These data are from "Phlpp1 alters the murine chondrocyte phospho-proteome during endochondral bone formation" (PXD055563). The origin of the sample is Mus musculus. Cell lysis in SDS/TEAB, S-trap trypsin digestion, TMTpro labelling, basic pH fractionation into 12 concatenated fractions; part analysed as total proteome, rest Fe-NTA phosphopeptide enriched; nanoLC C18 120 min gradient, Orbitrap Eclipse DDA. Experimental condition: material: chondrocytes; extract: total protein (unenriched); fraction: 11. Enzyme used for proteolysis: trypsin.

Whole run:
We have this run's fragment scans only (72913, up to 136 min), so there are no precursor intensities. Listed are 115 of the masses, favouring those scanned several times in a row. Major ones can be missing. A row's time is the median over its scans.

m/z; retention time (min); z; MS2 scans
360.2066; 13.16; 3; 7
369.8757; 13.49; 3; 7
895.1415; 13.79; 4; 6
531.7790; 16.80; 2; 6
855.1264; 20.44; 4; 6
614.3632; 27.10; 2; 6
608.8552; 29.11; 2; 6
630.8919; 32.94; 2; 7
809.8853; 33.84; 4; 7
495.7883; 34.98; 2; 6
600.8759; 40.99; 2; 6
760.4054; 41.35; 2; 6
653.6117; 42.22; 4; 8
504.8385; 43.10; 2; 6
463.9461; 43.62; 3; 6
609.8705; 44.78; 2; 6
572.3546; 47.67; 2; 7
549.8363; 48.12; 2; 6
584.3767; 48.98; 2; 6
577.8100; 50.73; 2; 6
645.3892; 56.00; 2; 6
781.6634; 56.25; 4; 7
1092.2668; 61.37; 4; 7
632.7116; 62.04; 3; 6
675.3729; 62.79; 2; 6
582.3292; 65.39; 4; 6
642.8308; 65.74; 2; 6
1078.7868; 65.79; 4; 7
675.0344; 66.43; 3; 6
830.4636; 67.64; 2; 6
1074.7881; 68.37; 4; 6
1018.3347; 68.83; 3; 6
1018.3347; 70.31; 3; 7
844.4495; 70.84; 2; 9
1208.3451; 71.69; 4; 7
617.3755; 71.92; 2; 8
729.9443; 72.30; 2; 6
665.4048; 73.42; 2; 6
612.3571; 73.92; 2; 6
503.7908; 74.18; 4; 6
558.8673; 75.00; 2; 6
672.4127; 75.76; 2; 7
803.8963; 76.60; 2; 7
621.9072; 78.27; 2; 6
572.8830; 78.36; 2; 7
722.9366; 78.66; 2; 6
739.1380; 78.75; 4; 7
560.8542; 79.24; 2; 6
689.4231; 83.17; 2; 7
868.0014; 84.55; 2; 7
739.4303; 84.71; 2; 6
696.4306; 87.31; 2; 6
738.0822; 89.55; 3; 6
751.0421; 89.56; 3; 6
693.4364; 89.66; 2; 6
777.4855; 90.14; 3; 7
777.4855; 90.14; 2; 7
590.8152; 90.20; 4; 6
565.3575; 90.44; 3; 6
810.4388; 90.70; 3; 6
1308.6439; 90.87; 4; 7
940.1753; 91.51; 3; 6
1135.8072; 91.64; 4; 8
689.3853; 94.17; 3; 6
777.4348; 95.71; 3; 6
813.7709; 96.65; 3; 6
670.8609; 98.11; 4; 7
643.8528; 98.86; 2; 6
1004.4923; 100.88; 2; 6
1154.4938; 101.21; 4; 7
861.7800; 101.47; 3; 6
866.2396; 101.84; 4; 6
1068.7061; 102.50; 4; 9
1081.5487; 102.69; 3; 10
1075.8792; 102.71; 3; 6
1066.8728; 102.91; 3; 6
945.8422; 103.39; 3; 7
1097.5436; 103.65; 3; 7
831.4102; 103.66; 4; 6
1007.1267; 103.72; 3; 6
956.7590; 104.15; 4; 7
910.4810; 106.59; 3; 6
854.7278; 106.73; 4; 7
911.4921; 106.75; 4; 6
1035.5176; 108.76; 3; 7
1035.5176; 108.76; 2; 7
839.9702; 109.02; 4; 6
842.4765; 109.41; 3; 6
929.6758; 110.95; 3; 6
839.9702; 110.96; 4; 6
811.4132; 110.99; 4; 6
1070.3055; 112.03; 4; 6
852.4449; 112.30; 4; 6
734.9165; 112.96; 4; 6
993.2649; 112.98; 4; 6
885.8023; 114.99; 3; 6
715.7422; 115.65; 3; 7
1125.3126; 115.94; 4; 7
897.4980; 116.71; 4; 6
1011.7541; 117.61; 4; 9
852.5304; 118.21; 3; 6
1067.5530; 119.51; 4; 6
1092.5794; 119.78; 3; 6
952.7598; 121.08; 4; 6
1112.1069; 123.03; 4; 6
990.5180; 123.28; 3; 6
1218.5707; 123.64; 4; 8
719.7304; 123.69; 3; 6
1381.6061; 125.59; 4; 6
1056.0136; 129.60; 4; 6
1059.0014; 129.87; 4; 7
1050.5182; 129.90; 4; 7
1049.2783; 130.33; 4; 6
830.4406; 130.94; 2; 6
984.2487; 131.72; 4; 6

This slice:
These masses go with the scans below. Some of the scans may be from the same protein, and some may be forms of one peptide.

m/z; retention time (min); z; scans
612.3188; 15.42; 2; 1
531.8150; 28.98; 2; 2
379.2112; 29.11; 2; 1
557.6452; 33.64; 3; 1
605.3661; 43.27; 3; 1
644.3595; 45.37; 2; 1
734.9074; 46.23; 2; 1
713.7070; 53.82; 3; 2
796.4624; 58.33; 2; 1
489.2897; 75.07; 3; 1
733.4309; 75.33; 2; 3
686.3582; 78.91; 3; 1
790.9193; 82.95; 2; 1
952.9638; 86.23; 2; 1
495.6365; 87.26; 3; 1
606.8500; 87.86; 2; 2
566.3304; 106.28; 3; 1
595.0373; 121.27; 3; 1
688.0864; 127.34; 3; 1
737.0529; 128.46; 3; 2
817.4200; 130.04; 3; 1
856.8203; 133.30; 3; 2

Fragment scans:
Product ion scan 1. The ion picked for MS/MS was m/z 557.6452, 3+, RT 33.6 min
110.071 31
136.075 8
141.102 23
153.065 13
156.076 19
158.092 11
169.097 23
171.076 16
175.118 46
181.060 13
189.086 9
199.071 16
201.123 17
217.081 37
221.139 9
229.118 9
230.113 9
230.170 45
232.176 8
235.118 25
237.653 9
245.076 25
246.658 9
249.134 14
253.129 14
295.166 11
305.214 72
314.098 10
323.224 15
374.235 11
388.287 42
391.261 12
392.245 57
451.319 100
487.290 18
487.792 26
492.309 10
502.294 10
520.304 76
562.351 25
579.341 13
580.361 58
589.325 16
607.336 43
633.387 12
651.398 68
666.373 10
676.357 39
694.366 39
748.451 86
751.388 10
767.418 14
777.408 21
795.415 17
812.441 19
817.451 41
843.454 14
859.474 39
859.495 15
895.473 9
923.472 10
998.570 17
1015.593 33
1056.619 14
Best match: [TMTpro]-SQSSTQPAEK[TMTpro]
Assignment confidence: 99%
Close rivals: none found
Annotated peaks: 141.102 = PA-28 internal, 169.097 = PA internal, 171.076 = ST-18 internal, 189.086 = ST internal, 230.113 = TQ internal, 305.214 = cleaved tag, 392.245 = b1, 451.319 = y1, 492.309 = a2, 502.294 = b2-18, 520.304 = b2, 562.351 = y2-18, 579.341 = a3, 580.361 = y2, 589.325 = b3-18, 607.336 = b3, 633.387 = y3-18, 651.398 = y3, 666.373 = a4, 676.357 = b4-18, 694.366 = b4, 748.451 = y4, 767.418 = a5, 777.408 = b5-18, 795.415 = b5, 859.474 = y5-17, 895.473 = a6, 923.472 = b6

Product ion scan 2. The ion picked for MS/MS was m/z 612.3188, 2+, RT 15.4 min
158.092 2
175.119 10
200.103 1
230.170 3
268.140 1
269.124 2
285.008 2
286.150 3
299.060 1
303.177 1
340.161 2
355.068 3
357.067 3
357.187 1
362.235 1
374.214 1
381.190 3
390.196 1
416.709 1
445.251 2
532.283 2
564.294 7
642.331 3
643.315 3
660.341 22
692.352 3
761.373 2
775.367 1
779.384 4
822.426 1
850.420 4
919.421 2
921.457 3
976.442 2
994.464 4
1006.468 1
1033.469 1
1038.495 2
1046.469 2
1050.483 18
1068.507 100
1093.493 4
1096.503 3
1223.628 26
Best match: [TMTpro]-GSDQSAAQR
Assignment confidence: 99%
Close rivals: none found
Annotated peaks: 158.092 = y1-17, 175.119 = y1, 286.150 = y2-17, 303.177 = y2, 357.187 = y3-17, 362.235 = b1, 374.214 = y3, 445.251 = y4, 532.283 = y5, 564.294 = b3, 642.331 = y6-18, 643.315 = y6-17, 660.341 = y6, 692.352 = b4, 761.373 = b5-18, 775.367 = y7, 779.384 = b5, 822.426 = a6, 850.420 = b6, 921.457 = b7, 1223.628 = p

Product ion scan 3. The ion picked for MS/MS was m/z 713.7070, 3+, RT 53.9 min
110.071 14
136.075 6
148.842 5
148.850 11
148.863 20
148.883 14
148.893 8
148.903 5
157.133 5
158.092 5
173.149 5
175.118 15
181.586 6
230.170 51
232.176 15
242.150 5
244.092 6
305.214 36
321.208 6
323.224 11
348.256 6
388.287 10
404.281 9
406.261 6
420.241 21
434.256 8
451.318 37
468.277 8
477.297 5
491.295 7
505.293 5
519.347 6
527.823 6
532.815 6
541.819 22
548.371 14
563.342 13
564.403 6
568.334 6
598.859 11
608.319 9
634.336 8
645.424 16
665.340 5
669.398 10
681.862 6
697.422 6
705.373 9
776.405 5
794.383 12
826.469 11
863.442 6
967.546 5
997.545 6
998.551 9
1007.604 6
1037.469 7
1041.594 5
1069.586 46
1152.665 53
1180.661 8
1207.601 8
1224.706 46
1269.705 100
Best match: [TMTpro]-SSEGEQDLQDTPPK[TMTpro]
Assignment confidence: 90%
Close rivals: none found
Annotated peaks: 305.214 = cleaved tag, 451.318 = y1, 548.371 = y2, 608.319 = b3, 645.424 = y3, 665.340 = b4, 794.383 = b5, 1037.469 = b7

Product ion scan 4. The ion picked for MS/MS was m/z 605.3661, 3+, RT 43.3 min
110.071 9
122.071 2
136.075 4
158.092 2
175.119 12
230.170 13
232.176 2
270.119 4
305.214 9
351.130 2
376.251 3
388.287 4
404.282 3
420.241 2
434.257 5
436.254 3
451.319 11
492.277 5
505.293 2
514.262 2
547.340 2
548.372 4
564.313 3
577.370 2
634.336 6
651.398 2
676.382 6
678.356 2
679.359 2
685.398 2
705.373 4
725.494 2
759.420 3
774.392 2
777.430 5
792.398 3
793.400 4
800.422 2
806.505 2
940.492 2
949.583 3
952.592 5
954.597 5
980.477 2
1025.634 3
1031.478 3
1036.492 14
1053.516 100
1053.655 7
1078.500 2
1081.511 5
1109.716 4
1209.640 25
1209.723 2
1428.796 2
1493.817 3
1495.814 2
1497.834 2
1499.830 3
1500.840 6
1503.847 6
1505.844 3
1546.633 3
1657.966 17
Best match: [TMTpro]-AEEAPEK[TMTpro]K[TMTpro]
Assignment confidence: 90%
Close rivals: none found
Annotated peaks: 305.214 = cleaved tag, 376.251 = b1, 451.319 = y1, 505.293 = b2, 634.336 = b3, 705.373 = b4, 1109.716 = y4

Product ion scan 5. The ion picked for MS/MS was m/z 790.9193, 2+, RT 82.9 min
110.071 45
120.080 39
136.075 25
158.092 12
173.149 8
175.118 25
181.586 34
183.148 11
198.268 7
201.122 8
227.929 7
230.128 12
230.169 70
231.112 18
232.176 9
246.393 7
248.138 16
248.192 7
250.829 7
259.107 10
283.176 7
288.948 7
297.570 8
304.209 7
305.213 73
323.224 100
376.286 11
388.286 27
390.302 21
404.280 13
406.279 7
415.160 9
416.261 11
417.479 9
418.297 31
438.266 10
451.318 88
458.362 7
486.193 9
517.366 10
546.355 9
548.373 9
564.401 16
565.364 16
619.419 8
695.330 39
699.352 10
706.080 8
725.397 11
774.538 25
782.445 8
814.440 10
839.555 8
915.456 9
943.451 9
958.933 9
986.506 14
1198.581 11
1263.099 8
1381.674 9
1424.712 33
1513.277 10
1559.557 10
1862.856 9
Best match: no confident match

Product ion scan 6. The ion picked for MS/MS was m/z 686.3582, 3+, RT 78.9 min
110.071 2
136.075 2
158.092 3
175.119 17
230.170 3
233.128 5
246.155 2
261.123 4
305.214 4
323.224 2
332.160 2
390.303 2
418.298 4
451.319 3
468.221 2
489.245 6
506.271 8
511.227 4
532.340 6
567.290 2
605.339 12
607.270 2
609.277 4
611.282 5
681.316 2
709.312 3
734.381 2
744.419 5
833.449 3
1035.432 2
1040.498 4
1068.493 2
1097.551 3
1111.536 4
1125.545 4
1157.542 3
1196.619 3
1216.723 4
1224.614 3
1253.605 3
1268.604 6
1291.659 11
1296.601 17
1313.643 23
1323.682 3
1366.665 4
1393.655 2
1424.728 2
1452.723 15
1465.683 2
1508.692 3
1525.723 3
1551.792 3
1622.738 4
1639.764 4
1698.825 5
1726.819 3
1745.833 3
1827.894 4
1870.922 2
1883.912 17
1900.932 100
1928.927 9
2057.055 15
Best match: [TMTpro]-INPDGSQSVVEVPYAR plus a sodium ion in place of a proton (+21.982 Da), site not determined
Assignment confidence: 90%
Close rivals: none found
Annotated peaks: 136.075 = imm(Y), 158.092 = y1-17, 175.119 = y1, 246.155 = y2, 305.214 = cleaved tag, 332.160 = PYA internal, 390.303 = a1, 418.298 = b1, 489.245 = y4-17, 506.271 = y4, 532.340 = b2, 605.339 = y5, 734.381 = y6, 833.449 = y7, 1097.551 = a8, 1125.545 = b8, 1196.619 = a9, 1224.614 = b9, 1291.659 = y12, 1323.682 = b10, 1424.728 = a11, 1452.723 = b11, 1508.692 = y14-17, 1525.723 = y14, 1551.792 = b12, 1622.738 = y15-17, 1639.764 = y15, 2057.055 = p

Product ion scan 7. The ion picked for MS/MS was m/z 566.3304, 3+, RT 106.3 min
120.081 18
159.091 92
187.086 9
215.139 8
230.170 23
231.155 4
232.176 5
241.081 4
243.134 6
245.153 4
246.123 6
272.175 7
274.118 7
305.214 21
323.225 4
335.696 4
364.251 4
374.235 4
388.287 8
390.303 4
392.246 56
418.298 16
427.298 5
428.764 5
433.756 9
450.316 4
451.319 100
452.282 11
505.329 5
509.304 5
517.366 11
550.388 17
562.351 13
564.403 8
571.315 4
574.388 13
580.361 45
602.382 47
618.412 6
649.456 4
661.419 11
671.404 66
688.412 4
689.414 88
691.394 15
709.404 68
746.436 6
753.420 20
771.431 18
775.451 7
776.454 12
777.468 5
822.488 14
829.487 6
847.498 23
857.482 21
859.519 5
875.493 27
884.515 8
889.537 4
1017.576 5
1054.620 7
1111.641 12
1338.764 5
Best match: [TMTpro]-SPLSWIEEK[TMTpro]
Assignment confidence: 99%
Close rivals: none found
Annotated peaks: 159.091 = imm(W), 215.139 = IE-28 internal, 243.134 = IE internal, 246.123 = SW-28 internal, 274.118 = SW internal, 305.214 = cleaved tag, 364.251 = a1, 392.246 = b1, 451.319 = y1, 562.351 = y2-18, 574.388 = a3, 580.361 = y2, 602.382 = b3, 661.419 = a4, 671.404 = b4-18, 689.414 = b4, 691.394 = y3-18, 709.404 = y3, 822.488 = y4, 847.498 = a5, 857.482 = b5-18, 875.493 = b5

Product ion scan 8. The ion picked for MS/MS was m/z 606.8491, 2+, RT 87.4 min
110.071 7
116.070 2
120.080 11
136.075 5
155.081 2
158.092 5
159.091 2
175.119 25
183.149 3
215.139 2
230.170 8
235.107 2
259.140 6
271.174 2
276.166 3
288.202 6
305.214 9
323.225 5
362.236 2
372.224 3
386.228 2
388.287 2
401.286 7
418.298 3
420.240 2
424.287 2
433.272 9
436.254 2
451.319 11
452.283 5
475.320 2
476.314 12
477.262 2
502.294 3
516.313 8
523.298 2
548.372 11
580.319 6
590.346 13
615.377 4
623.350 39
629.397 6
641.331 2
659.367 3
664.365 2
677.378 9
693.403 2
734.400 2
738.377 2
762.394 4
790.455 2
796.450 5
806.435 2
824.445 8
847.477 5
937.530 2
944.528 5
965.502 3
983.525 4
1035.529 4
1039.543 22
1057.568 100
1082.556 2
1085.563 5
Best match: [TMTpro]-GLDSFLTR
Assignment confidence: 99%
Close rivals: none found
Annotated peaks: 120.080 = imm(F), 158.092 = y1-17, 175.119 = y1, 259.140 = y2-17, 276.166 = y2, 305.214 = cleaved tag, 362.236 = b1, 372.224 = y3-17, 475.320 = b2, 590.346 = b3, 623.350 = y5, 659.367 = b4-18, 677.378 = b4, 738.377 = y6, 796.450 = a5, 806.435 = b5-18, 824.445 = b5, 937.530 = b6

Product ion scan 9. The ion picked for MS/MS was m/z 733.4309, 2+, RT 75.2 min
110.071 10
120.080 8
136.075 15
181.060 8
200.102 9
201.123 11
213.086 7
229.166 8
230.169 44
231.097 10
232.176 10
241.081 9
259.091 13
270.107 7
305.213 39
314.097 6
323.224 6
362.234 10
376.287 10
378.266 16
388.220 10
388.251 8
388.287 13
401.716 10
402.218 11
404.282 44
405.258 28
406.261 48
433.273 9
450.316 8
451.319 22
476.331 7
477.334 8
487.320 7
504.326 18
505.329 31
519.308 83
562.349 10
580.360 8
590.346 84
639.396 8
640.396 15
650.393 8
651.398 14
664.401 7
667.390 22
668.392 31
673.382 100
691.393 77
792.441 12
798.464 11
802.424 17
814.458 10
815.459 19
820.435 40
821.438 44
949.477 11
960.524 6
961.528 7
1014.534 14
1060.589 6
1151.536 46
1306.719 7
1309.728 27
Best match: [TMTpro]-TVYFAEK[TMTpro]
Assignment confidence: 99%
Close rivals: none found
Annotated peaks: 120.080 = imm(F), 136.075 = imm(Y), 305.213 = cleaved tag, 378.266 = a1, 406.261 = b1, 451.319 = y1, 477.334 = a2, 487.320 = b2-18, 505.329 = b2, 562.349 = y2-18, 580.360 = y2, 640.396 = a3, 651.398 = y3, 668.392 = b3, 798.464 = y4, 815.459 = b4, 961.528 = y5, 1060.589 = y6

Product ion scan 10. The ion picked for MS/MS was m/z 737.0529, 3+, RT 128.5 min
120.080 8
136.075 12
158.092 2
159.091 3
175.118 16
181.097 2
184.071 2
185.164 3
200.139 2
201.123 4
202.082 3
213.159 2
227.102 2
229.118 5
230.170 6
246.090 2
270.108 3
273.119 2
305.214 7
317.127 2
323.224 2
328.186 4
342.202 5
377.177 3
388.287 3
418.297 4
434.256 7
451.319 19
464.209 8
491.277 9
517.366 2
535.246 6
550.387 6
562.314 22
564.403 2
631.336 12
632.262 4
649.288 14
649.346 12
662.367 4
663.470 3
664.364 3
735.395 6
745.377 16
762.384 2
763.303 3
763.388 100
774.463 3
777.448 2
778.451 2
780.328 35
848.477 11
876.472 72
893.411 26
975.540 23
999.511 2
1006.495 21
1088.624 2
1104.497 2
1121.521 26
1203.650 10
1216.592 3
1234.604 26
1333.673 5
Best match: [TMTpro]-EGASNLVIDLIMNASSDR
Assignment confidence: 99%
Close rivals: none found
Annotated peaks: 158.092 = y1-17, 175.118 = y1, 184.071 = SN-18 internal, 185.164 = LV-28 internal, 201.123 = ID-28 internal, 202.082 = SN internal, 213.159 = LV internal, 229.118 = ID internal, 246.090 = MN internal, 273.119 = y2-17, 305.214 = cleaved tag, 317.127 = MNA internal, 328.186 = VID internal, 342.202 = IDL internal, 377.177 = y3, 434.256 = b1, 464.209 = y4, 491.277 = b2, 535.246 = y5, 562.314 = b3, 631.336 = b4-18, 632.262 = y6-17, 649.288 = y6, 649.346 = b4, 735.395 = a5, 745.377 = b5-18, 763.303 = y7-17, 763.388 = b5, 780.328 = y7, 848.477 = a6, 876.472 = b6, 893.411 = y8, 975.540 = b7, 1006.495 = y9, 1088.624 = b8, 1104.497 = y10-17, 1121.521 = y10, 1203.650 = b9, 1216.592 = y11-18, 1234.604 = y11, 1333.673 = y12

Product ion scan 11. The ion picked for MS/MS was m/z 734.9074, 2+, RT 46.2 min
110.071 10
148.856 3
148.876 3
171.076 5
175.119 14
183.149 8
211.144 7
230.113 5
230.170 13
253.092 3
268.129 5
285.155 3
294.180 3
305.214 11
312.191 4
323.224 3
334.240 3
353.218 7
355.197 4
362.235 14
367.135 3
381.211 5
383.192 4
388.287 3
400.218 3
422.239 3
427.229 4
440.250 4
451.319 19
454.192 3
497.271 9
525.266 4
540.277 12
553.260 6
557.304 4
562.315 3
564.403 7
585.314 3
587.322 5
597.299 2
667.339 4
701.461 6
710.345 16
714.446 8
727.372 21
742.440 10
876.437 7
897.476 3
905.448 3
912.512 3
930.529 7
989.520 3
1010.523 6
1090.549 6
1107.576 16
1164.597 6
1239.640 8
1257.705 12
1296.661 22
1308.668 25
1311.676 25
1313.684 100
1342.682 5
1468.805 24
Best match: not identified

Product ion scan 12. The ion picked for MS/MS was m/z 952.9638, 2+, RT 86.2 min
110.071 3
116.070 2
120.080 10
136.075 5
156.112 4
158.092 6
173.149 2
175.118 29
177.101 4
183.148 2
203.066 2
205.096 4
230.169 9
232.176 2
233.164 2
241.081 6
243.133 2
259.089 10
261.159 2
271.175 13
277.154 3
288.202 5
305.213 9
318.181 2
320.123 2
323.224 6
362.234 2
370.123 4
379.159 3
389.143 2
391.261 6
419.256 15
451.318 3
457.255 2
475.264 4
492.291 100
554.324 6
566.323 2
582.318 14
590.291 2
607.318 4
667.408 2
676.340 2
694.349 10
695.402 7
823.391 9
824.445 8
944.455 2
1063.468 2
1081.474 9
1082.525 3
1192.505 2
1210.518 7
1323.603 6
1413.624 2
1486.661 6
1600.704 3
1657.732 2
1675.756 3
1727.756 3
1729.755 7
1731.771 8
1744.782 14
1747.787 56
Best match: [TMTpro]-NYLEEEESDGFLR
Assignment confidence: 99%
Close rivals: none found
Annotated peaks: 120.080 = imm(F), 136.075 = imm(Y), 158.092 = y1-17, 175.118 = y1, 177.101 = GF-28 internal, 203.066 = SD internal, 205.096 = GF internal, 233.164 = FL-28 internal, 243.133 = LE internal, 261.159 = FL internal, 271.175 = y2-17, 277.154 = YL internal, 288.202 = y2, 305.213 = cleaved tag, 318.181 = GFL internal, 320.123 = DGF internal, 391.261 = a1, 419.256 = b1, 475.264 = y4-17, 492.291 = y4, 554.324 = a2, 582.318 = b2, 590.291 = y5-17, 607.318 = y5, 667.408 = a3, 676.340 = y6-18, 694.349 = y6, 695.402 = b3, 823.391 = y7, 824.445 = b4, 944.455 = p-17^2, 1063.468 = y9-18, 1081.474 = y9, 1082.525 = b6, 1192.505 = y10-18, 1210.518 = y10, 1323.603 = y11, 1413.624 = b9, 1486.661 = y12, 1600.704 = b11-17

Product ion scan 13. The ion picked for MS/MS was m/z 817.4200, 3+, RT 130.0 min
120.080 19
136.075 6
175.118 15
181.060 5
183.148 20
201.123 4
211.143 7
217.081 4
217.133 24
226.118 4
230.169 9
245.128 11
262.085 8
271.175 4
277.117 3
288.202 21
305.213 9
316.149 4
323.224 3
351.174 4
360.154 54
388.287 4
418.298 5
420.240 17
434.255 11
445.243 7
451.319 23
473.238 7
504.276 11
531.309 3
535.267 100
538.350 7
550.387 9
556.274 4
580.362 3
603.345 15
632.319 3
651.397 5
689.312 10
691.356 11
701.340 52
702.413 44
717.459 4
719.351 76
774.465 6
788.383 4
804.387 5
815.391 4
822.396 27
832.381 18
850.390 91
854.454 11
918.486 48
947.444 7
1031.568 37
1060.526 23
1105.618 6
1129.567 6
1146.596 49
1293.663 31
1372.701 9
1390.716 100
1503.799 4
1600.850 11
Best match: [TMTpro]-DDPSMPLPFDLTDVVSELR
Assignment confidence: 99%
Close rivals: none found
Annotated peaks: 120.080 = imm(F), 175.118 = y1, 183.148 = PL-28 internal, 211.143 = PL internal, 217.081 = TD internal, 217.133 = PF-28 internal, 245.128 = PF internal, 271.175 = y2-17, 288.202 = y2, 305.213 = cleaved tag, 316.149 = TDV internal, 360.154 = PFD internal, 420.240 = b1, 473.238 = LPFD internal, 504.276 = y4, 535.267 = b2, 603.345 = y5, 632.319 = b3, 689.312 = PFDLTD internal, 691.356 = a4, 701.340 = b4-18, 702.413 = y6, 719.351 = b4, 822.396 = a5, 832.381 = b5-18, 850.390 = b5, 918.486 = y8, 947.444 = b6, 1031.568 = y9, 1060.526 = b7, 1129.567 = y10-17, 1146.596 = y10, 1293.663 = y11, 1372.701 = y12-18, 1390.716 = y12, 1503.799 = y13, 1600.850 = y14

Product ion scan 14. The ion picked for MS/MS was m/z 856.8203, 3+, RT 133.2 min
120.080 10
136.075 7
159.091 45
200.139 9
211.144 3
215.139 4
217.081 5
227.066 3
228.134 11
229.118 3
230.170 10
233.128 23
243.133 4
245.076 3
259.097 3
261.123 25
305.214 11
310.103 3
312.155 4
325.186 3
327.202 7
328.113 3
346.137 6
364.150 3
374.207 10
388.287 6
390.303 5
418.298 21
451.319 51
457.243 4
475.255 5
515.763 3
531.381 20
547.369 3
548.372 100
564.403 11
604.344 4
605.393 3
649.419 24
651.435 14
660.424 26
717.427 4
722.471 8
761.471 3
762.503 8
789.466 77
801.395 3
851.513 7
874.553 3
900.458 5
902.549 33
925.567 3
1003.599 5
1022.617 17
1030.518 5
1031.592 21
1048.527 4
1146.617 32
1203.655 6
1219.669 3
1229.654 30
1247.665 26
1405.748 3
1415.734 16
Best match: [TMTpro]-LLEELEDTWLPYLTPK[TMTpro]
Assignment confidence: 99%
Close rivals: none found
Annotated peaks: 136.075 = imm(Y), 159.091 = imm(W), 211.144 = LP internal, 215.139 = LT internal, 217.081 = DT internal, 227.066 = ED-18 internal, 233.128 = PY-28 internal, 243.133 = LE internal, 245.076 = ED internal, 261.123 = PY internal, 305.214 = cleaved tag, 374.207 = LPY internal, 390.303 = a1, 418.298 = b1, 451.319 = y1, 475.255 = PYLT internal, 531.381 = b2, 548.372 = y2, 649.419 = y3, 660.424 = b3, 761.471 = a4, 762.503 = y4, 789.466 = b4, 874.553 = a5, 902.549 = b5, 925.567 = y5, 1003.599 = a6, 1022.617 = y6, 1031.592 = b6, 1146.617 = b7, 1219.669 = a8, 1229.654 = b8-18, 1247.665 = b8, 1415.734 = b9-18

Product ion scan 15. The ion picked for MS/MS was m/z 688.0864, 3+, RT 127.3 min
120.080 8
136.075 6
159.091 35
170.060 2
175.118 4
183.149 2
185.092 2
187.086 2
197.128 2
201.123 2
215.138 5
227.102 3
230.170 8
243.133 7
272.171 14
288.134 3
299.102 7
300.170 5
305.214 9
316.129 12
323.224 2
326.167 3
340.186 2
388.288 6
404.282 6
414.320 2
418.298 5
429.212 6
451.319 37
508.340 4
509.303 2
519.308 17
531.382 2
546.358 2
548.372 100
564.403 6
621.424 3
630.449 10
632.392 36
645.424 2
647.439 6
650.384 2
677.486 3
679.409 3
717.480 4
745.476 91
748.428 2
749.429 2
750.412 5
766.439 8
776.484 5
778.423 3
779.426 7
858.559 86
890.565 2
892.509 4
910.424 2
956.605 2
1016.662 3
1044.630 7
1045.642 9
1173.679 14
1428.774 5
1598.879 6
Best match: [TMTpro]-VDLIIWEIEVPK[TMTpro]
Assignment confidence: 99%
Close rivals: none found
Annotated peaks: 159.091 = imm(W), 197.128 = VP internal, 215.138 = EI-28 internal, 243.133 = EI internal, 288.134 = WE-28 internal, 300.170 = IW internal, 305.214 = cleaved tag, 316.129 = WE internal, 404.282 = b1, 429.212 = IWE internal, 451.319 = y1, 519.308 = b2, 548.372 = y2, 632.392 = b3, 647.439 = y3, 650.384 = y8-18^2, 717.480 = a4, 745.476 = b4, 776.484 = y4, 858.559 = b5, 1044.630 = b6, 1045.642 = b6 13C, 1173.679 = b7

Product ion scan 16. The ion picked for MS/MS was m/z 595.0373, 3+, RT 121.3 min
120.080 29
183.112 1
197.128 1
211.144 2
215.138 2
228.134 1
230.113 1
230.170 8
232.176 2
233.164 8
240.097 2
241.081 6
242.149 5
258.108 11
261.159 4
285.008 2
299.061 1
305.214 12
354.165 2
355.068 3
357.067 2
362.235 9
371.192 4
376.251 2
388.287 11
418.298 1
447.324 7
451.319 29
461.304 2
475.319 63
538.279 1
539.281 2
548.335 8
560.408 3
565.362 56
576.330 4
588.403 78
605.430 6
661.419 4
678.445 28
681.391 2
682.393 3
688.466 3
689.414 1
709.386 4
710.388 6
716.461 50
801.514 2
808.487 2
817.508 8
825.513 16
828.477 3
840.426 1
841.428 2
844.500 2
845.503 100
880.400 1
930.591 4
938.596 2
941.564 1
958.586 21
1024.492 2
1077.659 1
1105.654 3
Best match: [TMTpro]-GILQELFLNK[TMTpro]
Assignment confidence: 99%
Close rivals: none found
Annotated peaks: 120.080 = imm(F), 228.134 = LN internal, 230.113 = QE-28 internal, 233.164 = LF-28 internal, 240.097 = QE-18 internal, 242.149 = LQ internal, 258.108 = QE internal, 261.159 = LF internal, 305.214 = cleaved tag, 362.235 = b1, 371.192 = LQE internal, 447.324 = a2, 451.319 = y1, 475.319 = b2, 548.335 = y2-17, 560.408 = a3, 565.362 = y2, 588.403 = b3, 661.419 = y3-17, 678.445 = y3, 688.466 = a4, 716.461 = b4, 808.487 = y4-17, 817.508 = a5, 825.513 = y4, 828.477 = b5-17, 845.503 = b5, 930.591 = a6, 938.596 = y5, 941.564 = b6-17, 958.586 = b6, 1077.659 = a7, 1105.654 = b7

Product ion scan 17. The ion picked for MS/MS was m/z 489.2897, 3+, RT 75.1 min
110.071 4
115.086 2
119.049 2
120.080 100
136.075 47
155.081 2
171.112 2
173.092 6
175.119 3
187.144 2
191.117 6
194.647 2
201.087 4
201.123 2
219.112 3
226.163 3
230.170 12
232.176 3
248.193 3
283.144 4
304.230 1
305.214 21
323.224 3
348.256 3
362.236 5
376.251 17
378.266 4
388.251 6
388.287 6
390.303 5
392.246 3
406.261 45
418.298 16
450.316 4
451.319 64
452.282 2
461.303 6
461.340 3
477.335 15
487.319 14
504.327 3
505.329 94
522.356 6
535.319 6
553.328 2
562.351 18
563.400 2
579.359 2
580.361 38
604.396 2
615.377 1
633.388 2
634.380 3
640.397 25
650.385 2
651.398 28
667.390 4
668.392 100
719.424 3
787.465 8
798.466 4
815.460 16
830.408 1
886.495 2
Same neutral mass as scan 9, at another charge and at about the same time. Shared peaks include scan 9's b1, b2, b3, b4, y1, y2, y3 and y4.
Best match: [TMTpro]-TVYFAEK[TMTpro]
Assignment confidence: 99%
Close rivals: none found
Annotated peaks: 120.080 = imm(F), 136.075 = imm(Y), 173.092 = AE-28 internal, 191.117 = FA-28 internal, 201.087 = AE internal, 219.112 = FA internal, 226.163 = y1^2, 305.214 = cleaved tag, 378.266 = a1, 406.261 = b1, 451.319 = y1, 477.335 = a2, 487.319 = b2-18, 505.329 = b2, 562.351 = y2-18, 580.361 = y2, 633.388 = y3-18, 640.397 = a3, 650.385 = b3-18, 651.398 = y3, 668.392 = b3, 787.465 = a4, 798.466 = y4, 815.460 = b4, 886.495 = b5

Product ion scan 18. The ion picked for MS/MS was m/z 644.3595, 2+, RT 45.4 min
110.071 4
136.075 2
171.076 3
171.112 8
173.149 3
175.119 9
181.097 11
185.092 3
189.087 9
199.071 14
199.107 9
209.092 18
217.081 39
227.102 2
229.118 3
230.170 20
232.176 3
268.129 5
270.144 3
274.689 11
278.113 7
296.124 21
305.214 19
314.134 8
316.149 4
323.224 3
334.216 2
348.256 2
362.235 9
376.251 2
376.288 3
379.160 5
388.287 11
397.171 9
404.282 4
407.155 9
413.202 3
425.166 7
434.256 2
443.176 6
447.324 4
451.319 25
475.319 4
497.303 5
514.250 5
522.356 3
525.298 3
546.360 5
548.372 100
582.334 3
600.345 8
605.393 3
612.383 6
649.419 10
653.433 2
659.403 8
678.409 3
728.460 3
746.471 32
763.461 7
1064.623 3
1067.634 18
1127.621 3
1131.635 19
Best match: EPSEVPTPK[TMTpro]
Assignment confidence: 99%
Close rivals: none found
Annotated peaks: 185.092 = PS internal, 189.087 = SE-28 internal, 199.071 = SE-18 internal, 199.107 = a2, 209.092 = b2-18, 217.081 = SE internal, 227.102 = b2, 229.118 = EV internal, 296.124 = b3-18, 305.214 = cleaved tag, 314.134 = b3, 316.149 = SEV internal, 413.202 = PSEV internal, 425.166 = b4-18, 443.176 = b4, 451.319 = y1, 548.372 = y2, 649.419 = y3, 728.460 = y4-18, 746.471 = y4

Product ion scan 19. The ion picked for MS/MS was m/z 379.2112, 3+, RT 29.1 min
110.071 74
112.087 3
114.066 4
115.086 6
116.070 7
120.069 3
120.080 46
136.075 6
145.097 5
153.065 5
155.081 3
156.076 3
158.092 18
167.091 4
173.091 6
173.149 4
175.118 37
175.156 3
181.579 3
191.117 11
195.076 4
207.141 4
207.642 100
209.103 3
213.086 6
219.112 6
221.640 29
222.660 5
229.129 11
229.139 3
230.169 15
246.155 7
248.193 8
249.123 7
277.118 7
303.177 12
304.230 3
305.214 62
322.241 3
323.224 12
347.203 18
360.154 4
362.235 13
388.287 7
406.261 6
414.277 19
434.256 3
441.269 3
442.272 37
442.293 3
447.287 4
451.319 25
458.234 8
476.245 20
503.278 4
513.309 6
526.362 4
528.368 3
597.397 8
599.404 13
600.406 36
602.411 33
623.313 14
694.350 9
Best match: [TMTpro]-HAFETAR
Assignment confidence: 99%
Close rivals: none found
Annotated peaks: 110.071 = imm(H), 112.087 = imm(R-17), 120.080 = imm(F), 145.097 = TA-28 internal, 155.081 = TA-18 internal, 158.092 = y1-17, 173.091 = TA internal, 175.118 = y1, 191.117 = AF-28 internal, 219.112 = AF internal, 221.640 = b1^2, 229.129 = y2-17, 246.155 = y2, 249.123 = FE-28 internal, 277.118 = FE internal, 305.214 = cleaved tag, 347.203 = y3, 414.277 = a1, 442.272 = b1, 458.234 = y4-18, 476.245 = y4, 513.309 = b2, 623.313 = y5, 694.350 = y6

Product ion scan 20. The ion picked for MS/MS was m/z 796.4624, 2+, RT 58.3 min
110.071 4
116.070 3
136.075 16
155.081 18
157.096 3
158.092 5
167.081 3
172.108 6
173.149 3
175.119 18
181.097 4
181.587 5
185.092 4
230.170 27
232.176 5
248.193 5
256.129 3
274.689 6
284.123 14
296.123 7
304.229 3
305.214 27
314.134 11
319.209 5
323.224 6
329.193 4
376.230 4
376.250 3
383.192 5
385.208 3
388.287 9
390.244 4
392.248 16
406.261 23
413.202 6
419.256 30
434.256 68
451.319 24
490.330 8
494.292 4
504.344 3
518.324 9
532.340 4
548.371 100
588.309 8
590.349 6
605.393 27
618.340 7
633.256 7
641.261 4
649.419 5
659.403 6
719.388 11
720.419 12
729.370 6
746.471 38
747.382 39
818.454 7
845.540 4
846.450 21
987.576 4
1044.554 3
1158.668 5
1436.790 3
Relative to scan 18, the neutral mass is about 304.21 Da heavier. Shared peaks include that scan's y1, y2, y3 and y4. Moved by the same mass: that scan's b3 to 618.340, b4 to 747.382.
Best match: [TMTpro]-EPSEVPTPK[TMTpro]
Assignment confidence: 99%
Close rivals: none found
Annotated peaks: 157.096 = PS-28 internal, 167.081 = PS-18 internal, 185.092 = PS internal, 296.123 = PSE-18 internal, 305.214 = cleaved tag, 314.134 = PSE internal, 406.261 = a1, 413.202 = PSEV internal, 434.256 = b1, 451.319 = y1, 548.371 = y2, 590.349 = a3, 618.340 = b3, 649.419 = y3, 719.388 = a4, 729.370 = b4-18, 746.471 = y4, 747.382 = b4, 818.454 = a5, 845.540 = y5, 846.450 = b5, 1044.554 = b7, 1158.668 = y8

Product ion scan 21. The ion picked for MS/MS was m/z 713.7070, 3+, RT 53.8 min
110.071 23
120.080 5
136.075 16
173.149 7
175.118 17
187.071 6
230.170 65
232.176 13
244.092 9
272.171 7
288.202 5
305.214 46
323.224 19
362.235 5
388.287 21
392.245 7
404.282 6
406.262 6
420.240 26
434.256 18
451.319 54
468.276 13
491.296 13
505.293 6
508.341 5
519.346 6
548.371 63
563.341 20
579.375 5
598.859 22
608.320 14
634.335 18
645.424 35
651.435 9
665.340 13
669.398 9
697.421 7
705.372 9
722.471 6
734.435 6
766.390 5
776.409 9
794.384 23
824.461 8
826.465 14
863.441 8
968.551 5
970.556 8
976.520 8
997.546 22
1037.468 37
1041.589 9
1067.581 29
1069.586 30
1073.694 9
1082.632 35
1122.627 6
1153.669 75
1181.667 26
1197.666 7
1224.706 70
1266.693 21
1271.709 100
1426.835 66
The same precursor as scan 3 and at about the same time. Recurring here: scan 3's b3, b4, b5, b7, y1, y2 and y3.
Best match: [TMTpro]-SSEGEQDLQDTPPK[TMTpro]
Assignment confidence: 99%
Close rivals: none found
Annotated peaks: 305.214 = cleaved tag, 392.245 = b1, 451.319 = y1, 548.371 = y2, 608.320 = b3, 645.424 = y3, 665.340 = b4, 766.390 = a5, 794.384 = b5, 1037.468 = b7

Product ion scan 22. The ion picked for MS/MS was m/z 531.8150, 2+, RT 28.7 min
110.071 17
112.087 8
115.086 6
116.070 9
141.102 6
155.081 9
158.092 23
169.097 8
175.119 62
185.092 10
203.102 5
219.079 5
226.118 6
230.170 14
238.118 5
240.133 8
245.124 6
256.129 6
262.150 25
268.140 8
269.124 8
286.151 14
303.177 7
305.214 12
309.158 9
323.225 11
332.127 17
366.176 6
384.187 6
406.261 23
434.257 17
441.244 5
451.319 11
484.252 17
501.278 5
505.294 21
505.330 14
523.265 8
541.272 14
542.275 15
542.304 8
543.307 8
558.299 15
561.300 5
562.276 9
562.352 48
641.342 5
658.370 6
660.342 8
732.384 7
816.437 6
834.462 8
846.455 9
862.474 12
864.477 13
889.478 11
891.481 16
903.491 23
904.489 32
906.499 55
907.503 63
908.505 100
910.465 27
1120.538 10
Best match: [TMTpro]-TVGPTQR
Assignment confidence: 98%
Close rivals: none found
Annotated peaks: 112.087 = imm(R-17), 158.092 = y1-17, 175.119 = y1, 238.118 = GPT-18 internal, 256.129 = GPT internal, 286.151 = y2-17, 303.177 = y2, 305.214 = cleaved tag, 384.187 = GPTQ internal, 406.261 = b1, 484.252 = y4-17, 501.278 = y4, 505.330 = b2, 541.272 = y5-17, 558.299 = y5, 562.352 = b3

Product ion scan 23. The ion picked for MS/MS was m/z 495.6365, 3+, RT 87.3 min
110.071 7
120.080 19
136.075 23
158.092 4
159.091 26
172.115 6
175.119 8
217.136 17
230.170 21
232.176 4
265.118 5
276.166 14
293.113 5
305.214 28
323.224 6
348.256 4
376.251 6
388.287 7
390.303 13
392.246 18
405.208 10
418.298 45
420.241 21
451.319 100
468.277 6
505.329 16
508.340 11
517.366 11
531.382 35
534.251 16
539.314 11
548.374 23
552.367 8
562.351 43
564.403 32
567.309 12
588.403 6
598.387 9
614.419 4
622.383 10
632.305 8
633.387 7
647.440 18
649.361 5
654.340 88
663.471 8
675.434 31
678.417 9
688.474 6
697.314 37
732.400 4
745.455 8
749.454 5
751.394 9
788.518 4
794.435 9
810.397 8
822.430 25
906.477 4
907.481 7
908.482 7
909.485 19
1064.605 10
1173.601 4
Best match: [TMTpro]-SFDPAVLK[TMTpro]
Assignment confidence: 99%
Close rivals: none found
Annotated peaks: 120.080 = imm(F), 305.214 = cleaved tag, 392.246 = b1, 451.319 = y1, 539.314 = b2, 564.403 = y2, 654.340 = b3, 663.471 = y3, 751.394 = b4, 794.435 = a5, 822.430 = b5

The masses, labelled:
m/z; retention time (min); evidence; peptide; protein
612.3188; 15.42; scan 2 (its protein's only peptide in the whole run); [TMTpro]-GSDQSAAQR; Rlim (rests on one peptide)
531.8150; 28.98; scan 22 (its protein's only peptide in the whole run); [TMTpro]-TVGPTQR; Yipf3 (rests on one peptide)
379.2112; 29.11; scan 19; [TMTpro]-HAFETAR; Ppp1r10
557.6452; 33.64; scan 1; [TMTpro]-SQSSTQPAEK[TMTpro]; Ppp1r10
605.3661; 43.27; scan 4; [TMTpro]-AEEAPEK[TMTpro]K[TMTpro]; Ppp1r10
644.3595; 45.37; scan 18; EPSEVPTPK[TMTpro]; Hmga1
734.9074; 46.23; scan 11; no label; -
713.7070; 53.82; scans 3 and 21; [TMTpro]-SSEGEQDLQDTPPK[TMTpro]; Rrp1
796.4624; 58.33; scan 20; [TMTpro]-EPSEVPTPK[TMTpro]; Hmga1
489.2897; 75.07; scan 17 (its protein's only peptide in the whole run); [TMTpro]-TVYFAEK[TMTpro]; Crip2 (rests on one peptide)
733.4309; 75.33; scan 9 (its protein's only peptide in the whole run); [TMTpro]-TVYFAEK[TMTpro]; Crip2 (rests on one peptide)
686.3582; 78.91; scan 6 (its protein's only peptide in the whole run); [TMTpro]-INPDGSQSVVEVPYAR and a sodium ion in place of a proton (+21.982 Da), position not fixed by the fragments; Cnpy2 (rests on one peptide)
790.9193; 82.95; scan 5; no label; -
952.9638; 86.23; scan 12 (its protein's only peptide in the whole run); [TMTpro]-NYLEEEESDGFLR; Tmem59 (rests on one peptide)
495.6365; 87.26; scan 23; [TMTpro]-SFDPAVLK[TMTpro]; Fto
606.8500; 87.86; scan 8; [TMTpro]-GLDSFLTR; Ppp1r10
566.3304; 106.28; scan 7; [TMTpro]-SPLSWIEEK[TMTpro]; Blvra
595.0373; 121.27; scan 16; [TMTpro]-GILQELFLNK[TMTpro]; Ppp1r10
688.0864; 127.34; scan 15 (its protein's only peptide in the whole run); [TMTpro]-VDLIIWEIEVPK[TMTpro]; Akap1 (rests on one peptide)
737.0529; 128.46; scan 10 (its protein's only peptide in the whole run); [TMTpro]-EGASNLVIDLIMNASSDR; Itpr1 (rests on one peptide)
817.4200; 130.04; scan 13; [TMTpro]-DDPSMPLPFDLTDVVSELR; Fto
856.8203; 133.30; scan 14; [TMTpro]-LLEELEDTWLPYLTPK[TMTpro]; Fto

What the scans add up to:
- Scans 1, 4, 8, 16 and 19: 5 peptides of Serine/threonine-protein phosphatase 1 regulatory subunit 10 (Ppp1r10, Q80W00). These scans cover residues 14-21, 146-155, 184-191, 442-448 and 492-501 of its 888 residues.
- Scans 13, 14 and 23: 3 peptides of Alpha-ketoglutarate-dependent dioxygenase FTO (Fto, Q8BGW1). These scans cover residues 19-34, 355-362 and 476-494 of its 502 residues.